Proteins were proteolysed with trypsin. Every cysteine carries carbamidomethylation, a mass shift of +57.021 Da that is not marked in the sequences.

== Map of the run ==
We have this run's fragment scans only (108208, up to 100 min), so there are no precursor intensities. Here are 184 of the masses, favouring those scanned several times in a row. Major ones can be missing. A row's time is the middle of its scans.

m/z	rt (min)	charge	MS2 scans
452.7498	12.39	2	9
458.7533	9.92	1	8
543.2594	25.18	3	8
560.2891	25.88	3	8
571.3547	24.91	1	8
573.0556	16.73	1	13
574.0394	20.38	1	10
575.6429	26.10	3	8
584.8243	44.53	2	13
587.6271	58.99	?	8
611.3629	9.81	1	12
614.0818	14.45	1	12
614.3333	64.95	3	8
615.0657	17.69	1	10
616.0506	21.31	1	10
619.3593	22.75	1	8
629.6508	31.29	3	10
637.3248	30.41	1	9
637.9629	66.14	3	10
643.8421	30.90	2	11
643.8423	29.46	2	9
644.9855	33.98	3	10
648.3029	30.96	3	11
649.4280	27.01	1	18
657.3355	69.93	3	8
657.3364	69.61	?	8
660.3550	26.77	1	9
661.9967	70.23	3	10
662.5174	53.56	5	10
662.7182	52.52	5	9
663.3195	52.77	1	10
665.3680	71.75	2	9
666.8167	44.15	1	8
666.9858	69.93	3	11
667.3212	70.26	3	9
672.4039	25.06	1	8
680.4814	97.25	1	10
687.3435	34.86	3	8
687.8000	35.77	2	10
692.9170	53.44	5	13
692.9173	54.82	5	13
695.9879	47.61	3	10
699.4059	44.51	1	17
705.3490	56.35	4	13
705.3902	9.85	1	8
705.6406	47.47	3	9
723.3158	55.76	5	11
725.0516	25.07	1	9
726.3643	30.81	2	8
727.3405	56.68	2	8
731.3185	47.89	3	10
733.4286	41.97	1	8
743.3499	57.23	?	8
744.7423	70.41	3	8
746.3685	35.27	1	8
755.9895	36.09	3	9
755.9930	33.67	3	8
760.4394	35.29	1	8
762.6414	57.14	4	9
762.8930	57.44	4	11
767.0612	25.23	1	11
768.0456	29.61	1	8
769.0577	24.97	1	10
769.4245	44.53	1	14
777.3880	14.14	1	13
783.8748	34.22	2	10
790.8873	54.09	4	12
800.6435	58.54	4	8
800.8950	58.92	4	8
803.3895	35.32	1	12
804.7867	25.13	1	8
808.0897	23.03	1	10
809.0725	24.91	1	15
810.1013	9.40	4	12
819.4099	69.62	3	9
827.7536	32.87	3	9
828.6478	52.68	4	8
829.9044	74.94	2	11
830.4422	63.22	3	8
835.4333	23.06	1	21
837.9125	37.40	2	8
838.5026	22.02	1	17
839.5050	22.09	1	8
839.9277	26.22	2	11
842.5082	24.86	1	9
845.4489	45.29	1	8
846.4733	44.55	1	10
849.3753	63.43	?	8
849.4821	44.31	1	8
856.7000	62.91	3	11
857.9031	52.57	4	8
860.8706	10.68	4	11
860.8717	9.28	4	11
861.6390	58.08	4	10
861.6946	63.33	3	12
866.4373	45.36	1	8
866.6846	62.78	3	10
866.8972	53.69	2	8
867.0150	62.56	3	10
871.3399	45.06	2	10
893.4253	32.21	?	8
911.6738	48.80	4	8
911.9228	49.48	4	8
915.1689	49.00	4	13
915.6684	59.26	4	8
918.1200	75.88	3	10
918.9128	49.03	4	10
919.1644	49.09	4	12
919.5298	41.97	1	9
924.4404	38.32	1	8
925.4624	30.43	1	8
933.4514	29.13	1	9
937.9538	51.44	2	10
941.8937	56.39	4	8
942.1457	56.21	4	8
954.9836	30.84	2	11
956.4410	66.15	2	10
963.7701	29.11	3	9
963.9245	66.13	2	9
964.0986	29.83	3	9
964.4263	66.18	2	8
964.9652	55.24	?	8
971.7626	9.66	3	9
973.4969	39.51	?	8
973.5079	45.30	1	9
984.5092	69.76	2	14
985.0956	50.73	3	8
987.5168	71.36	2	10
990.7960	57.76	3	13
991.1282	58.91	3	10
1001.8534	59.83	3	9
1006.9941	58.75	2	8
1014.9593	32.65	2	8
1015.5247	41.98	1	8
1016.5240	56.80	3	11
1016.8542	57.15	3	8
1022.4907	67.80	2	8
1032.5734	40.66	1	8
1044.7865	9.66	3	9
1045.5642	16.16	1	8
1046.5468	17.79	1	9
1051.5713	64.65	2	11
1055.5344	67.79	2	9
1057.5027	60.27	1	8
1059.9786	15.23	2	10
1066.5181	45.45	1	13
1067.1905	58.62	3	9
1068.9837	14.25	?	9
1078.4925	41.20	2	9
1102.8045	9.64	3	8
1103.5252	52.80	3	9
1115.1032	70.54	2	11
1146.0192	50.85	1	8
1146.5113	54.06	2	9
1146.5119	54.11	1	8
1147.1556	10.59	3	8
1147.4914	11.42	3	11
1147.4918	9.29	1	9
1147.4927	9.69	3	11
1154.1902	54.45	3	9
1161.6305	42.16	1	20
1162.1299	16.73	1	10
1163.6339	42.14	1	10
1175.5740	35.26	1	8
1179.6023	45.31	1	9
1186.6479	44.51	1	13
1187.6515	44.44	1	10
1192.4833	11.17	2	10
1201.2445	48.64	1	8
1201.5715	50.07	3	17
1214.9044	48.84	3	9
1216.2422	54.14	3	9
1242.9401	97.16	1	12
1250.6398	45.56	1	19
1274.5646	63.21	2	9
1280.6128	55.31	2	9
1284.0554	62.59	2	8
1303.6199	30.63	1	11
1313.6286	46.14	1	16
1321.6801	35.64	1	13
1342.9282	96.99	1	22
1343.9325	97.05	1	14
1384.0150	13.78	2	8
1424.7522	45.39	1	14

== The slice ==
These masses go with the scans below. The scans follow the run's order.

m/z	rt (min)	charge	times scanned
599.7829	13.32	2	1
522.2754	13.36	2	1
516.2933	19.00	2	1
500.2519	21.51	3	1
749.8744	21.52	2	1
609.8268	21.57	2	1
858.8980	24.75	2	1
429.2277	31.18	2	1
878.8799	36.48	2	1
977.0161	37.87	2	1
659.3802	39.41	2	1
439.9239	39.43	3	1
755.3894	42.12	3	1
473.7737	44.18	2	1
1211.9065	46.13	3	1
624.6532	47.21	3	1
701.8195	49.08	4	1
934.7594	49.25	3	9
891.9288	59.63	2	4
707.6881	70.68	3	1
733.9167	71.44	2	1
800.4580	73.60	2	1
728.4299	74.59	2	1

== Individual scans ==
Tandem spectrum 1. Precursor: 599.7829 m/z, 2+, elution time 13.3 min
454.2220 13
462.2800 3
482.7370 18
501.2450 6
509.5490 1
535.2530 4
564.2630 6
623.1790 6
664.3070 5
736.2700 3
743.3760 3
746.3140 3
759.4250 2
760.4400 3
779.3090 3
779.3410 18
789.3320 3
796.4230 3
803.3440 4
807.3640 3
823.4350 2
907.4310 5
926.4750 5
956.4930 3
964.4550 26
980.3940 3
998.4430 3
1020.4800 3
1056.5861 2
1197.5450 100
Annotation:
m/z 454.2220: y6^2+
m/z 482.7370: y7^2+
m/z 501.2450: y3
m/z 535.2530: b5
m/z 564.2630: y8^2+
m/z 664.3070: y4
m/z 779.3410: y5
m/z 907.4310: y6
m/z 964.4550: y7
Interpretation: AYGKDYYYR
Chance of being right: 99%

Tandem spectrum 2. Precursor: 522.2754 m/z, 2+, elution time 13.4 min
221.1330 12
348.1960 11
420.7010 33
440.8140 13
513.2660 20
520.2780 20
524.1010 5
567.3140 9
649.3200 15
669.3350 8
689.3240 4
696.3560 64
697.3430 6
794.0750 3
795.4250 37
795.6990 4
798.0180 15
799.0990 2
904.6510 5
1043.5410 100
Annotation:
m/z 348.1960: b3
m/z 513.2660: precursor-H2O^2+
m/z 520.2780: int(VEKY)
m/z 567.3140: y4
m/z 696.3560: y5
m/z 795.4250: y6
m/z 1043.5410: precursor
Interpretation: TFVEKYEK
Chance of being right: 75%

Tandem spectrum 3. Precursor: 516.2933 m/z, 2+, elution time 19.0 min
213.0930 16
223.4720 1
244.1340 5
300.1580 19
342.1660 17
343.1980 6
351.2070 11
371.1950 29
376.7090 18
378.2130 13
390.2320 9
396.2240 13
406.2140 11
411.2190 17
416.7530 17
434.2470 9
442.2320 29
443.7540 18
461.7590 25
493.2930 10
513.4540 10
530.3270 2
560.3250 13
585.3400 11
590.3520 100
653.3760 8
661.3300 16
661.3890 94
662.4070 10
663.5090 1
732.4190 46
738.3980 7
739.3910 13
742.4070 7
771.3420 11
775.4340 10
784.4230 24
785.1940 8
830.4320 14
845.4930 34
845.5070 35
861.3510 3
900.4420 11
Annotation:
m/z 300.1580: b3
m/z 343.1980: a4
m/z 371.1950: b4
m/z 390.2320: y4
m/z 442.2320: b5
m/z 590.3520: y6
m/z 661.3890: y7
m/z 732.4190: y8
m/z 784.4230: b9
m/z 845.5070: y9
Interpretation: GELAATVAATK
Chance of being right: 99%

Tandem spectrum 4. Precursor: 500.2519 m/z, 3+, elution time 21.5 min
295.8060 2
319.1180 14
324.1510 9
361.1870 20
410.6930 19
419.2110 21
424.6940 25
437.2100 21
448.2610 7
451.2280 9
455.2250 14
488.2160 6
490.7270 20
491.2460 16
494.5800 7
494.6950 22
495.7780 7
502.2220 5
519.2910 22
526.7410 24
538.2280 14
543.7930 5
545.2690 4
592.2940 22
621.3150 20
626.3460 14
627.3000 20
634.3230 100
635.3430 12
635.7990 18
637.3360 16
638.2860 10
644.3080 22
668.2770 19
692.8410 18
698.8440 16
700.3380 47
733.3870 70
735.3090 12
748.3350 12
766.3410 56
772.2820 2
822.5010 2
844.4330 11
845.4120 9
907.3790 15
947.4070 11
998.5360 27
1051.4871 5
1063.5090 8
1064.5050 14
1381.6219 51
Annotation:
m/z 419.2110: b4-H2O
m/z 424.6940: b8-NH3^2+
m/z 437.2100: b4
m/z 448.2610: y4
m/z 490.7270: b9^2+
m/z 494.5800: precursor-NH3^3+
m/z 519.2910: y5
m/z 627.3000: y12-NH3^2+
m/z 634.3230: y6
m/z 638.2860: b6
m/z 700.3380: y13^2+
m/z 733.3870: y7
m/z 748.3350: b7-H2O
m/z 766.3410: b7
m/z 844.4330: y8-NH3
m/z 1051.4871: b10
Interpretation: VEAHNSQVDAMLGK
Chance of being right: 99%

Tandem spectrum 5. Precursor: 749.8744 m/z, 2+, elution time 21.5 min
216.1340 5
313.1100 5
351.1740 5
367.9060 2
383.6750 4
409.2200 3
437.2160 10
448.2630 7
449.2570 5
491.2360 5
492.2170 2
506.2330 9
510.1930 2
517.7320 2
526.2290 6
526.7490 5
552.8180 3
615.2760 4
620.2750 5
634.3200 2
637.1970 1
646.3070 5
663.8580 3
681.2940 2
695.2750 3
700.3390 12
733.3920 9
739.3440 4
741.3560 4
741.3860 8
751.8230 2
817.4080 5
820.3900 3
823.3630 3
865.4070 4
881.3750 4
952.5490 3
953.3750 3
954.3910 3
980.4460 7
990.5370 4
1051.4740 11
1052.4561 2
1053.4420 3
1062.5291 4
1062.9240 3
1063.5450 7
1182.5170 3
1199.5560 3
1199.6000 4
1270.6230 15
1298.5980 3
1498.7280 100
Same neutral mass as scan 4, in a different charge state and at about the same time. The peaks in common include that scan's b4, b10, y4, y6, y7 and y13^2+.
Annotation:
m/z 383.6750: b7^2+
m/z 409.2200: a4
m/z 437.2160: b4
m/z 448.2630: y4
m/z 517.7320: b10-NH3^2+
m/z 620.2750: b6-H2O
m/z 634.3200: y6
m/z 700.3390: y13^2+
m/z 733.3920: y7
m/z 741.3560: precursor-NH3^2+
m/z 865.4070: b8
m/z 980.4460: b9
m/z 1051.4740: b10
m/z 1062.5291: y10
m/z 1182.5170: b11
m/z 1199.6000: y11
m/z 1270.6230: y12
m/z 1498.7280: precursor
Interpretation: VEAHNSQVDAMLGK
Chance of being right: 99%

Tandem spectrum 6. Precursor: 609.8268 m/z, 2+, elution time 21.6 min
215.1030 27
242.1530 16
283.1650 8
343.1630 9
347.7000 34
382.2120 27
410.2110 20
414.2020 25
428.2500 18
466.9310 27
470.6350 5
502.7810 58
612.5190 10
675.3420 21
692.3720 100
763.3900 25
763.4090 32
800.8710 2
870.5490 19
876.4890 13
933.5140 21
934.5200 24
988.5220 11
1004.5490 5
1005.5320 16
Annotation:
m/z 215.1030: b2
m/z 343.1630: b4
m/z 382.2120: y6^2+
m/z 502.7810: y9^2+
m/z 675.3420: y5-NH3
m/z 692.3720: y5
m/z 763.4090: y6
m/z 876.4890: y7
m/z 933.5140: y8
m/z 934.5200: y8 13C
m/z 1004.5490: y9
Interpretation: DVAGLAPYEKR
Chance of being right: 99%

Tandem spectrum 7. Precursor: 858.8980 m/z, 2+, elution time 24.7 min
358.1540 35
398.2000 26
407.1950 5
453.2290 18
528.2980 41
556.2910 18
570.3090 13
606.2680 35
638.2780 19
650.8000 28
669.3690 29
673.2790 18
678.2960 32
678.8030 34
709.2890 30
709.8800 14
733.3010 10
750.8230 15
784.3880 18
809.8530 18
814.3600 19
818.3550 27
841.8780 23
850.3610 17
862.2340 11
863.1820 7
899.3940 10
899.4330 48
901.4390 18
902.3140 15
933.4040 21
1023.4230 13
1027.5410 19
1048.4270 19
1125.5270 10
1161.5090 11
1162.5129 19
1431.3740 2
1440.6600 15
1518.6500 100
Annotation:
m/z 407.1950: y3
m/z 556.2910: b5
m/z 669.3690: b6
m/z 678.2960: y12^2+
m/z 678.8030: y12^2+ 13C
m/z 750.8230: y13-H2O^2+
m/z 784.3880: b7
m/z 818.3550: y7
m/z 899.4330: b8
m/z 933.4040: y8
m/z 1048.4270: y9
m/z 1125.5270: b10
m/z 1161.5090: y10
m/z 1518.6500: y13
Interpretation: VVYGHLDDPENAEMK
Chance of being right: 99%

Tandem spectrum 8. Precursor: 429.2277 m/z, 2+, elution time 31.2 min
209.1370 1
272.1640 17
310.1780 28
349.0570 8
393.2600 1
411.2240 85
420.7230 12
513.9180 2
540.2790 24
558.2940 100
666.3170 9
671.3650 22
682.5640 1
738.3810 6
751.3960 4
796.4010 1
Annotation:
m/z 272.1640: a3
m/z 310.1780: y2
m/z 411.2240: y3
m/z 540.2790: y4-H2O
m/z 558.2940: y4
m/z 671.3650: y5
Interpretation: EGIFTYK
Chance of being right: 99%

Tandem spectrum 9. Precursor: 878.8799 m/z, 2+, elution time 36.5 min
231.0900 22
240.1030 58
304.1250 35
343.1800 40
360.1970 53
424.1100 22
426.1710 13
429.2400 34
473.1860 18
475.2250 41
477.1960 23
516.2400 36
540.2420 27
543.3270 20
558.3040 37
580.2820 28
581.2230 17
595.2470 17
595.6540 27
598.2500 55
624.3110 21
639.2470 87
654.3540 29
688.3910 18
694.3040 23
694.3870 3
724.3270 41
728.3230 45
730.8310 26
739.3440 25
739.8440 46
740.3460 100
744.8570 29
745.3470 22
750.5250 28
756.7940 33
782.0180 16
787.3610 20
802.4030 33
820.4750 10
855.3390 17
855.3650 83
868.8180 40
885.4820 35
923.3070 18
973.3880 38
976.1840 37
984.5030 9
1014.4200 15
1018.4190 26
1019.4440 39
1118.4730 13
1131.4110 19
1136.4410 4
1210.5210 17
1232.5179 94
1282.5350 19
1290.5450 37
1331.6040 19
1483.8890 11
Annotation:
m/z 360.1970: y3
m/z 426.1710: b3
m/z 475.2250: y4
m/z 477.1960: int(DFVD)
m/z 730.8310: y13-H2O^2+
m/z 739.3440: b6
m/z 739.8440: y13^2+
m/z 740.3460: y7
m/z 855.3650: y8
m/z 1018.4190: y9
m/z 1232.5179: y11
m/z 1282.5350: b11
m/z 1331.6040: y12
Interpretation: YDFVDVYN[Deamidated]GHAN[Deamidated]GQR
Chance of being right: 99%

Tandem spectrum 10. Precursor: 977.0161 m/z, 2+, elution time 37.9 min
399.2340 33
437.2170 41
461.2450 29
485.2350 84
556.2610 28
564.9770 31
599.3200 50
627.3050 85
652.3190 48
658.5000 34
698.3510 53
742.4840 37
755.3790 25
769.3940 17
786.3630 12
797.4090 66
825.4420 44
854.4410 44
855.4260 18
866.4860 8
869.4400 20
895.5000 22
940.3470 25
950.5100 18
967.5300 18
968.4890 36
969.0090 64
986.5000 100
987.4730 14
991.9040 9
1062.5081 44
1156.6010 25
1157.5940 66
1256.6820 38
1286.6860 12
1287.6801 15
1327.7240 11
Annotation:
m/z 461.2450: y5
m/z 485.2350: y12-NH3^2+
m/z 627.3050: b8
m/z 698.3510: b9
m/z 755.3790: y18-NH3^2+
m/z 797.4090: b10
m/z 854.4410: b11
m/z 967.5300: b12
m/z 968.4890: precursor-NH3^2+
m/z 986.5000: y12
m/z 1156.6010: y14
Interpretation: AAAAAAAEAVGLPGTGAAAGASAR
Chance of being right: 90%

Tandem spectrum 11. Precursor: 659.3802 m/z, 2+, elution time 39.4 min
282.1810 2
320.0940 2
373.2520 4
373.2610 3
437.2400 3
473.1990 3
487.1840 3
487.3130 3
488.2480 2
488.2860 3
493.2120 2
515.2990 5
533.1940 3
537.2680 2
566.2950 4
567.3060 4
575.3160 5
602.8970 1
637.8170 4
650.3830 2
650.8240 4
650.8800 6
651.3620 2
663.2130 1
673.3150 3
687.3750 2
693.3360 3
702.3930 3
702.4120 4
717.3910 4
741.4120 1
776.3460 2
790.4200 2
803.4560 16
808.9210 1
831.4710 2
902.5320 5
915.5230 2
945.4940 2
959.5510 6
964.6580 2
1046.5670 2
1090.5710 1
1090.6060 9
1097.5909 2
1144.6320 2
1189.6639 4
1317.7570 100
Annotation:
m/z 373.2520: y3
m/z 488.2860: y4
m/z 515.2990: b5
m/z 650.3830: precursor-H2O^2+
m/z 650.8800: precursor-NH3^2+
m/z 702.4120: y6
m/z 717.3910: b7
m/z 803.4560: y7
m/z 902.5320: y8
m/z 945.4940: b9
m/z 959.5510: y9
m/z 1090.6060: y10
m/z 1189.6639: y11
m/z 1317.7570: precursor
Interpretation: KVMGVTTLDVVR
Chance of being right: 99%

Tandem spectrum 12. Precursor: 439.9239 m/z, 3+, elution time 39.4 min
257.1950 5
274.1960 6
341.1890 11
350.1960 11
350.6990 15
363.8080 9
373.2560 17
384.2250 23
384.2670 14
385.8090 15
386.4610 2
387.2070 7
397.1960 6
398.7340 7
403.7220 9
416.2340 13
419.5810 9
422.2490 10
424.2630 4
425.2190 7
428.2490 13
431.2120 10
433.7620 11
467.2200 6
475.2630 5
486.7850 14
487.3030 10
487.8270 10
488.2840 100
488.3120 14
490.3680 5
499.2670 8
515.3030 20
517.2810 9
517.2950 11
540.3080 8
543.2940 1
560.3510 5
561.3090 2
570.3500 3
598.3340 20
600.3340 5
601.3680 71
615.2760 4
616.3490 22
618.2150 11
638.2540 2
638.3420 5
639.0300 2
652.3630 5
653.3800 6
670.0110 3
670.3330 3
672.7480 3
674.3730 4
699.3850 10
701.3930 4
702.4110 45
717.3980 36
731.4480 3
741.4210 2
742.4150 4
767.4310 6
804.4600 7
Same neutral mass as scan 11, in a different charge state and at about the same time. The peaks in common include that scan's b5, b7, y3, y4 and y6.
Annotation:
m/z 350.1960: b7-H2O^2+
m/z 373.2560: y3
m/z 387.2070: int(VMGV)
m/z 416.2340: b4
m/z 431.2120: int(TTLD)
m/z 488.2840: y4
m/z 515.3030: b5
m/z 598.3340: b6-H2O
m/z 601.3680: y5
m/z 616.3490: b6
m/z 699.3850: b7-H2O
m/z 702.4110: y6
m/z 717.3980: b7
Interpretation: KVMGVTTLDVVR
Chance of being right: 99%

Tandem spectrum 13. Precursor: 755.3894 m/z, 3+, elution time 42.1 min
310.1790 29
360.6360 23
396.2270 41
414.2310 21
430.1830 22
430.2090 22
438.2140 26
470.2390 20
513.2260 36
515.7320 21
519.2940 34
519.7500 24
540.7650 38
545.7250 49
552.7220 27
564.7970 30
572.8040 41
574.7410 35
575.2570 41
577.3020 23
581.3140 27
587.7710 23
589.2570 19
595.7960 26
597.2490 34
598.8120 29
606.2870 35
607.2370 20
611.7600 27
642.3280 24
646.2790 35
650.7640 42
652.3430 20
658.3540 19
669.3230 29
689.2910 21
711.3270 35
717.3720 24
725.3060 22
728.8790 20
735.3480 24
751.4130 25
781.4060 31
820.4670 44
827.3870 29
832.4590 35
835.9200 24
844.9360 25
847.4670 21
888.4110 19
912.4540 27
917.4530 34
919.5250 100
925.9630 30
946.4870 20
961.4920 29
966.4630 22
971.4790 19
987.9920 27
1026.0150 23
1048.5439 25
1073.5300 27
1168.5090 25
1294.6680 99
Annotation:
m/z 396.2270: b4-H2O
m/z 414.2310: b4
m/z 564.7970: y11-NH3^2+
m/z 577.3020: b5
m/z 652.3430: y13^2+
m/z 717.3720: y20^3+
m/z 832.4590: y8
m/z 835.9200: y16-NH3^2+
m/z 917.4530: y17-NH3^2+
m/z 925.9630: y17^2+
m/z 961.4920: b8
m/z 1026.0150: y19^2+
Interpretation: NVSIYQQQASALEANASKDVK
Chance of being right: 90%

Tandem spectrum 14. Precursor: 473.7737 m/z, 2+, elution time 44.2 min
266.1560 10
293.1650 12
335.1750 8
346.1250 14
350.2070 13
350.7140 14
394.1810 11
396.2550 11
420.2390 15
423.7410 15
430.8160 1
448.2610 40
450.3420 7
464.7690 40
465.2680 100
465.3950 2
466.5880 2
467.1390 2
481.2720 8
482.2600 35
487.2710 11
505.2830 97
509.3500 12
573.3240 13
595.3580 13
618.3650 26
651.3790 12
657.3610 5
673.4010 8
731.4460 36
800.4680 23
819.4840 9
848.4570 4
Annotation:
m/z 335.1750: y3
m/z 448.2610: y4
m/z 464.7690: precursor-H2O^2+
m/z 465.2680: precursor-NH3^2+
m/z 481.2720: b5-H2O
m/z 482.2600: b5-NH3
m/z 505.2830: y5
m/z 618.3650: y6
m/z 651.3790: b7-H2O
m/z 731.4460: y7
m/z 800.4680: y8-H2O
Interpretation: QSLLGIGMK
Chance of being right: 99%

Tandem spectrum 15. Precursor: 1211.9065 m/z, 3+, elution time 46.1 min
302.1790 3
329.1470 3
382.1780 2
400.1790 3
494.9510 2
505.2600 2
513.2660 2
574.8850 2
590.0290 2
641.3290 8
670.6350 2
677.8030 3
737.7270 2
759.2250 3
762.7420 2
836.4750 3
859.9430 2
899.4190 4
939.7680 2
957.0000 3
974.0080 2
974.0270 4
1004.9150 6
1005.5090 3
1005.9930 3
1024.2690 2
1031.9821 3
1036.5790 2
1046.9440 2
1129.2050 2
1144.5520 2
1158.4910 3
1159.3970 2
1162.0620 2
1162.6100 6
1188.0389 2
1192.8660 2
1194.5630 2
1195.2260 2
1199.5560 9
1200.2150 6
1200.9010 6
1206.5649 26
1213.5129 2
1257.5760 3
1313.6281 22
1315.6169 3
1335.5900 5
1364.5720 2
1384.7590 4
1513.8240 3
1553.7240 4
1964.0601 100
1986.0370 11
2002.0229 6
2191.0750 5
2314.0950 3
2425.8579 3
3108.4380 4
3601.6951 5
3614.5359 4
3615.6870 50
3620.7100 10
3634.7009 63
Annotation: -
Interpretation: unknown

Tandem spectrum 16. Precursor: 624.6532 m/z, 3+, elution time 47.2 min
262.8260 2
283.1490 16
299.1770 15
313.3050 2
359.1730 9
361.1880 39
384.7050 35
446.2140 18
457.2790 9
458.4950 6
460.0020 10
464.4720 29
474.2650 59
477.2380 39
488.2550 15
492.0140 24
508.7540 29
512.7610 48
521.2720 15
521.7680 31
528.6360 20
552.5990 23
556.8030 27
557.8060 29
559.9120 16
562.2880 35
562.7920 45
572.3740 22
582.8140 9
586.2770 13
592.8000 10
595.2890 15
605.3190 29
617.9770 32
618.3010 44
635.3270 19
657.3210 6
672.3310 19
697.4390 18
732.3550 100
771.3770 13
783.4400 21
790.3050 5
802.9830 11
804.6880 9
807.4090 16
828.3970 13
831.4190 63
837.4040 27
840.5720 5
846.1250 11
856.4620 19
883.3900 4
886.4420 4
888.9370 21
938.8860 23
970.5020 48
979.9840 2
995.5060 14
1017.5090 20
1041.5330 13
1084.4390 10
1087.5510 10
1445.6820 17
Annotation:
m/z 361.1880: y3
m/z 384.7050: b8-NH3^2+
m/z 474.2650: y4
m/z 477.2380: b10-NH3^2+
m/z 508.7540: y9^2+
m/z 512.7610: b11-NH3^2+
m/z 521.2720: b11^2+
m/z 562.2880: b12-NH3^2+
m/z 562.7920: b12-NH3^2+ 13C
m/z 586.2770: y5-NH3
m/z 635.3270: b13^2+
m/z 672.3310: b7
m/z 732.3550: y6
m/z 828.3970: y16-NH3^2+
m/z 831.4190: y7
m/z 856.4620: b9
m/z 970.5020: b10
m/z 1041.5330: b11
m/z 1087.5510: y10
Interpretation: AKTGEANLANAVEELGER
Chance of being right: 99%

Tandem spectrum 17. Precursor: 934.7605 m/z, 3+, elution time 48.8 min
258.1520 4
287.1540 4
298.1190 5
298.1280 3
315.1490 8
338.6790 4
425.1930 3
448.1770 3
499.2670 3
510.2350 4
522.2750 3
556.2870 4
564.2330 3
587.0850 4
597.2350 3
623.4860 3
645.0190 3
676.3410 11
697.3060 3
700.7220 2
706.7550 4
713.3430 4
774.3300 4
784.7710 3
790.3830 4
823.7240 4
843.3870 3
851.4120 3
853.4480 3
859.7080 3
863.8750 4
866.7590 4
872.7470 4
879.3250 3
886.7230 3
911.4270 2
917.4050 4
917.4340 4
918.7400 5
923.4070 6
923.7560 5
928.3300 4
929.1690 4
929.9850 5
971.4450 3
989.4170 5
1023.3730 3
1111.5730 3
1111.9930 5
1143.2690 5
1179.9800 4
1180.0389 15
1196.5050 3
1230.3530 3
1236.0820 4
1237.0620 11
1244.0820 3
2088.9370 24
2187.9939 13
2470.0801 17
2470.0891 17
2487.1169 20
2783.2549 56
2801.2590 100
Annotation:
m/z 287.1540: a2
m/z 298.1190: b2-NH3
m/z 315.1490: b2
m/z 338.6790: y5^2+
m/z 425.1930: b3-H2O
m/z 556.2870: y9^2+
m/z 597.2350: b5-NH3
m/z 676.3410: y5
m/z 713.3430: b6
m/z 790.3830: y6
m/z 843.3870: b7-NH3
m/z 971.4450: y16^2+
m/z 1111.5730: y9
m/z 1180.0389: y20^2+
m/z 1244.0820: y21^2+
m/z 2088.9370: y17
m/z 2187.9939: y18
m/z 2470.0891: y21-NH3
m/z 2487.1169: y21
m/z 2801.2590: precursor
Interpretation: WQQGNVFSCSVMHEALHNHYTQK selected as M+1
Chance of being right: 80%
Competing matches: WQEGNVFSCSVMHEALHNHYTQK [5%]
Different peptides fit this precursor.

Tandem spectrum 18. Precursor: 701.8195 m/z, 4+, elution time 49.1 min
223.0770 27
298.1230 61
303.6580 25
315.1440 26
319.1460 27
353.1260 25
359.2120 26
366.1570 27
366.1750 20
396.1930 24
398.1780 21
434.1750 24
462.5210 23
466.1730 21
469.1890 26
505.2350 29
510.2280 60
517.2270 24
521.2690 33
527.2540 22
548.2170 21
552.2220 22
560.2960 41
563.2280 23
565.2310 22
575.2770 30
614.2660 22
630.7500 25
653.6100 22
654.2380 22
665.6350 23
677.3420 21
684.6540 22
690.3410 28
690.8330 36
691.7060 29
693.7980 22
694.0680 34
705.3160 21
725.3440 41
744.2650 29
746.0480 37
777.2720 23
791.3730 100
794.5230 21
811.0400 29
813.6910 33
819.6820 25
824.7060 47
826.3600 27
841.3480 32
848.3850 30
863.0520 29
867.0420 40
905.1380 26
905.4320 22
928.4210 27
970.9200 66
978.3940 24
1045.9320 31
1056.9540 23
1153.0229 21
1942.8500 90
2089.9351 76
Annotation: -
Interpretation: unassigned

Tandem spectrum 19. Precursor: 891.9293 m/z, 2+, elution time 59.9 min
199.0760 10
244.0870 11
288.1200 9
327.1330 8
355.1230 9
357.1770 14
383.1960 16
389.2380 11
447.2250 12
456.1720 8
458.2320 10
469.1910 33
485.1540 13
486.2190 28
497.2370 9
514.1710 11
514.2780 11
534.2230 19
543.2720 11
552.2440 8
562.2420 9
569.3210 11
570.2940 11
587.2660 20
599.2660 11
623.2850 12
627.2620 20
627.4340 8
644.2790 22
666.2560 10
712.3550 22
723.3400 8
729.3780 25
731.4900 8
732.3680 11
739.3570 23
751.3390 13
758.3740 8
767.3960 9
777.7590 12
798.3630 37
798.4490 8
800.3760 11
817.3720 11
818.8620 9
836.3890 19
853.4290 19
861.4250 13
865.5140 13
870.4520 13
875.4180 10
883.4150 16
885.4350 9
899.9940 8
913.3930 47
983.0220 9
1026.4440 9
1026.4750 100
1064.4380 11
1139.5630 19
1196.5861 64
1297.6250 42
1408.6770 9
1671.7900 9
Annotation:
m/z 288.1200: int(ETG)
m/z 357.1770: b3
m/z 389.2380: y3
m/z 469.1910: b4-NH3
m/z 486.2190: b4
m/z 570.2940: y9^2+
m/z 587.2660: b5
m/z 627.2620: b6-NH3
m/z 644.2790: b6
m/z 739.3570: b7-H2O
m/z 798.3630: y6
m/z 853.4290: b8-NH3
m/z 870.4520: b8
m/z 883.4150: precursor-NH3^2+
m/z 913.3930: y7
m/z 1026.4750: y8
m/z 1139.5630: y9
m/z 1196.5861: y10
m/z 1297.6250: y11
m/z 1408.6770: y12-H2O
Interpretation: LNEETGLIDYDMLEK
Chance of being right: 99%

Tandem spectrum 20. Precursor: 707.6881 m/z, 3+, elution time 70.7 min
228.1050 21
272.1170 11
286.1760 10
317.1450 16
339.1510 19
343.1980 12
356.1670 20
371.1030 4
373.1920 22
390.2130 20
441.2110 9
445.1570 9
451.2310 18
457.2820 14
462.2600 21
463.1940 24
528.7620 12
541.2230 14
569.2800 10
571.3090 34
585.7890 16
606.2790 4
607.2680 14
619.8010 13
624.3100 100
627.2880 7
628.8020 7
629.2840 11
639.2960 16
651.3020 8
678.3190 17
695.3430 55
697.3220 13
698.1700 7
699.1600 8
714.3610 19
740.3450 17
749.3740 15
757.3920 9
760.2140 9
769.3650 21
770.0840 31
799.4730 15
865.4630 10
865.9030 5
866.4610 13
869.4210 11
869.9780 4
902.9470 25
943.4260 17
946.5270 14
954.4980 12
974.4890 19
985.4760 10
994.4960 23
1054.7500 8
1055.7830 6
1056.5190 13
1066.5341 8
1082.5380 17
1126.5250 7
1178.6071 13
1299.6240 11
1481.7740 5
Annotation:
m/z 317.1450: b4
m/z 390.2130: y4
m/z 441.2110: b6-H2O
m/z 451.2310: int(HAEL)
m/z 528.7620: b11^2+
m/z 606.2790: b7
m/z 619.8010: b13-H2O^2+
m/z 624.3100: y6
m/z 628.8020: b13^2+
m/z 678.3190: y7-NH3
m/z 695.3430: y7
m/z 749.3740: b16^2+
m/z 865.4630: y9
m/z 902.9470: y18^2+
m/z 943.4260: b10
m/z 994.4960: y10
m/z 1056.5190: b11
m/z 1178.6071: y12
Interpretation: SSAAAAFHAELAEAVAYASGAR
Chance of being right: 90%

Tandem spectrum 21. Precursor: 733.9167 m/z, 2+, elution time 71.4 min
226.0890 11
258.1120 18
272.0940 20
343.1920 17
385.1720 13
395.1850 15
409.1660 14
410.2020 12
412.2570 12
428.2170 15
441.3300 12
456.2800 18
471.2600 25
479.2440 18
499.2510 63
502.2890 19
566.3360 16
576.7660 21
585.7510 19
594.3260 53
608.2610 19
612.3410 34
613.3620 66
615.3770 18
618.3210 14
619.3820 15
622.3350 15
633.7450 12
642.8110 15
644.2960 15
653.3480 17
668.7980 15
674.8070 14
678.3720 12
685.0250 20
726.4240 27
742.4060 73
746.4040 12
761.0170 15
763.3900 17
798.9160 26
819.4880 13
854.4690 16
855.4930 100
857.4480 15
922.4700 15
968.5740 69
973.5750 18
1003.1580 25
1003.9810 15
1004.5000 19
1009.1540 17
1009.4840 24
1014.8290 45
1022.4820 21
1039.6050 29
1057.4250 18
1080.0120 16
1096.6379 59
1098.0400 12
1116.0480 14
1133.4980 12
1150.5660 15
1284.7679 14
Annotation:
m/z 258.1120: b3
m/z 410.2020: b5-H2O
m/z 428.2170: b5
m/z 499.2510: b6
m/z 594.3260: b7-H2O
m/z 612.3410: b7
m/z 613.3620: y5
m/z 742.4060: y6
m/z 854.4690: b9
m/z 855.4930: y7
m/z 968.5740: y8
m/z 1039.6050: y9
m/z 1096.6379: y10
Interpretation: AEGLGALIEPDLLR
Chance of being right: 99%

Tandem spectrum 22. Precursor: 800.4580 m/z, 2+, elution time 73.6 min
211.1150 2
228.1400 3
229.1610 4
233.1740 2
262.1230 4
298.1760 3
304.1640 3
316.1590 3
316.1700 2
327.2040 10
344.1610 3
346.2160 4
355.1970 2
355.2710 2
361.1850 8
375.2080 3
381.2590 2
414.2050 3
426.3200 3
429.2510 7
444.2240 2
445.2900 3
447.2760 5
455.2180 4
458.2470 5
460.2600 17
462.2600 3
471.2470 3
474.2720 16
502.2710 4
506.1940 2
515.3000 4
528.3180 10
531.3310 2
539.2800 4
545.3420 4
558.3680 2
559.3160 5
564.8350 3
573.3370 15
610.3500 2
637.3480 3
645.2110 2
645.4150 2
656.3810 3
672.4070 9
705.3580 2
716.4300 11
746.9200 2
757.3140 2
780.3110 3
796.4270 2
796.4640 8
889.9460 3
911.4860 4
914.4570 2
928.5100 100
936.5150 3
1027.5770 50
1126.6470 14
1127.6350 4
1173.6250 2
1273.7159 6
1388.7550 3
Annotation:
m/z 304.1640: y2
m/z 327.2040: b3
m/z 361.1850: int(NFV)
m/z 474.2720: b4
m/z 545.3420: a5
m/z 573.3370: b5
m/z 672.4070: b6
m/z 716.4300: y6
m/z 911.4860: y8-NH3
m/z 928.5100: y8
m/z 1027.5770: y9
m/z 1126.6470: y10
m/z 1273.7159: y11
Interpretation: VLNFVVPDSLLVER
Chance of being right: 90%

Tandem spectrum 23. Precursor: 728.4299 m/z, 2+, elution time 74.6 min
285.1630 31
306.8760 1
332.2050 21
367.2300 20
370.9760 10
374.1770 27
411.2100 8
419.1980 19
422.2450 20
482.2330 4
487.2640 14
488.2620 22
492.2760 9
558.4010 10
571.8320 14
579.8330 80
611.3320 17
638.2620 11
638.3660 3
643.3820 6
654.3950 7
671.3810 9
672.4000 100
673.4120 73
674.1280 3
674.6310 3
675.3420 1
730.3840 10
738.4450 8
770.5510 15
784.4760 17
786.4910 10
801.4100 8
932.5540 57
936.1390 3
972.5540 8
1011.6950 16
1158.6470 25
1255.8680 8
Annotation:
m/z 579.8330: y10^2+
m/z 643.3820: a6
m/z 654.3950: y6-H2O
m/z 671.3810: b6
m/z 672.4000: y6
m/z 784.4760: b7
m/z 932.5540: y8
m/z 1158.6470: y10
Interpretation: ALIPEFLPSTVLR
Chance of being right: 90%

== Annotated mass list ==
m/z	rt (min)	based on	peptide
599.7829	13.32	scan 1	AYGKDYYYR
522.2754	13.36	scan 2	TFVEKYEK (uncertain)
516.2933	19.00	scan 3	GELAATVAATK
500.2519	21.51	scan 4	VEAHNSQVDAMLGK
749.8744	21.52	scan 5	VEAHNSQVDAMLGK
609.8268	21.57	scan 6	DVAGLAPYEKR
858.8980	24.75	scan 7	VVYGHLDDPENAEMK
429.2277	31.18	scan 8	EGIFTYK
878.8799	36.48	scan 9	YDFVDVYN[Deamidated]GHAN[Deamidated]GQR
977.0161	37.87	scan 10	AAAAAAAEAVGLPGTGAAAGASAR
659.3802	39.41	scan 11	KVMGVTTLDVVR
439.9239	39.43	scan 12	KVMGVTTLDVVR
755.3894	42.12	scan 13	NVSIYQQQASALEANASKDVK
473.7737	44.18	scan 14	QSLLGIGMK
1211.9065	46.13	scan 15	unlabelled
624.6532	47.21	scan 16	AKTGEANLANAVEELGER
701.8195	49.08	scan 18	unlabelled
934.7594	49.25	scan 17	WQQGNVFSCSVMHEALHNHYTQK selected as M+1 (uncertain)
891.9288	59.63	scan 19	LNEETGLIDYDMLEK
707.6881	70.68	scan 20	SSAAAAFHAELAEAVAYASGAR
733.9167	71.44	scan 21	AEGLGALIEPDLLR
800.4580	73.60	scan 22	VLNFVVPDSLLVER
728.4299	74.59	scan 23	ALIPEFLPSTVLR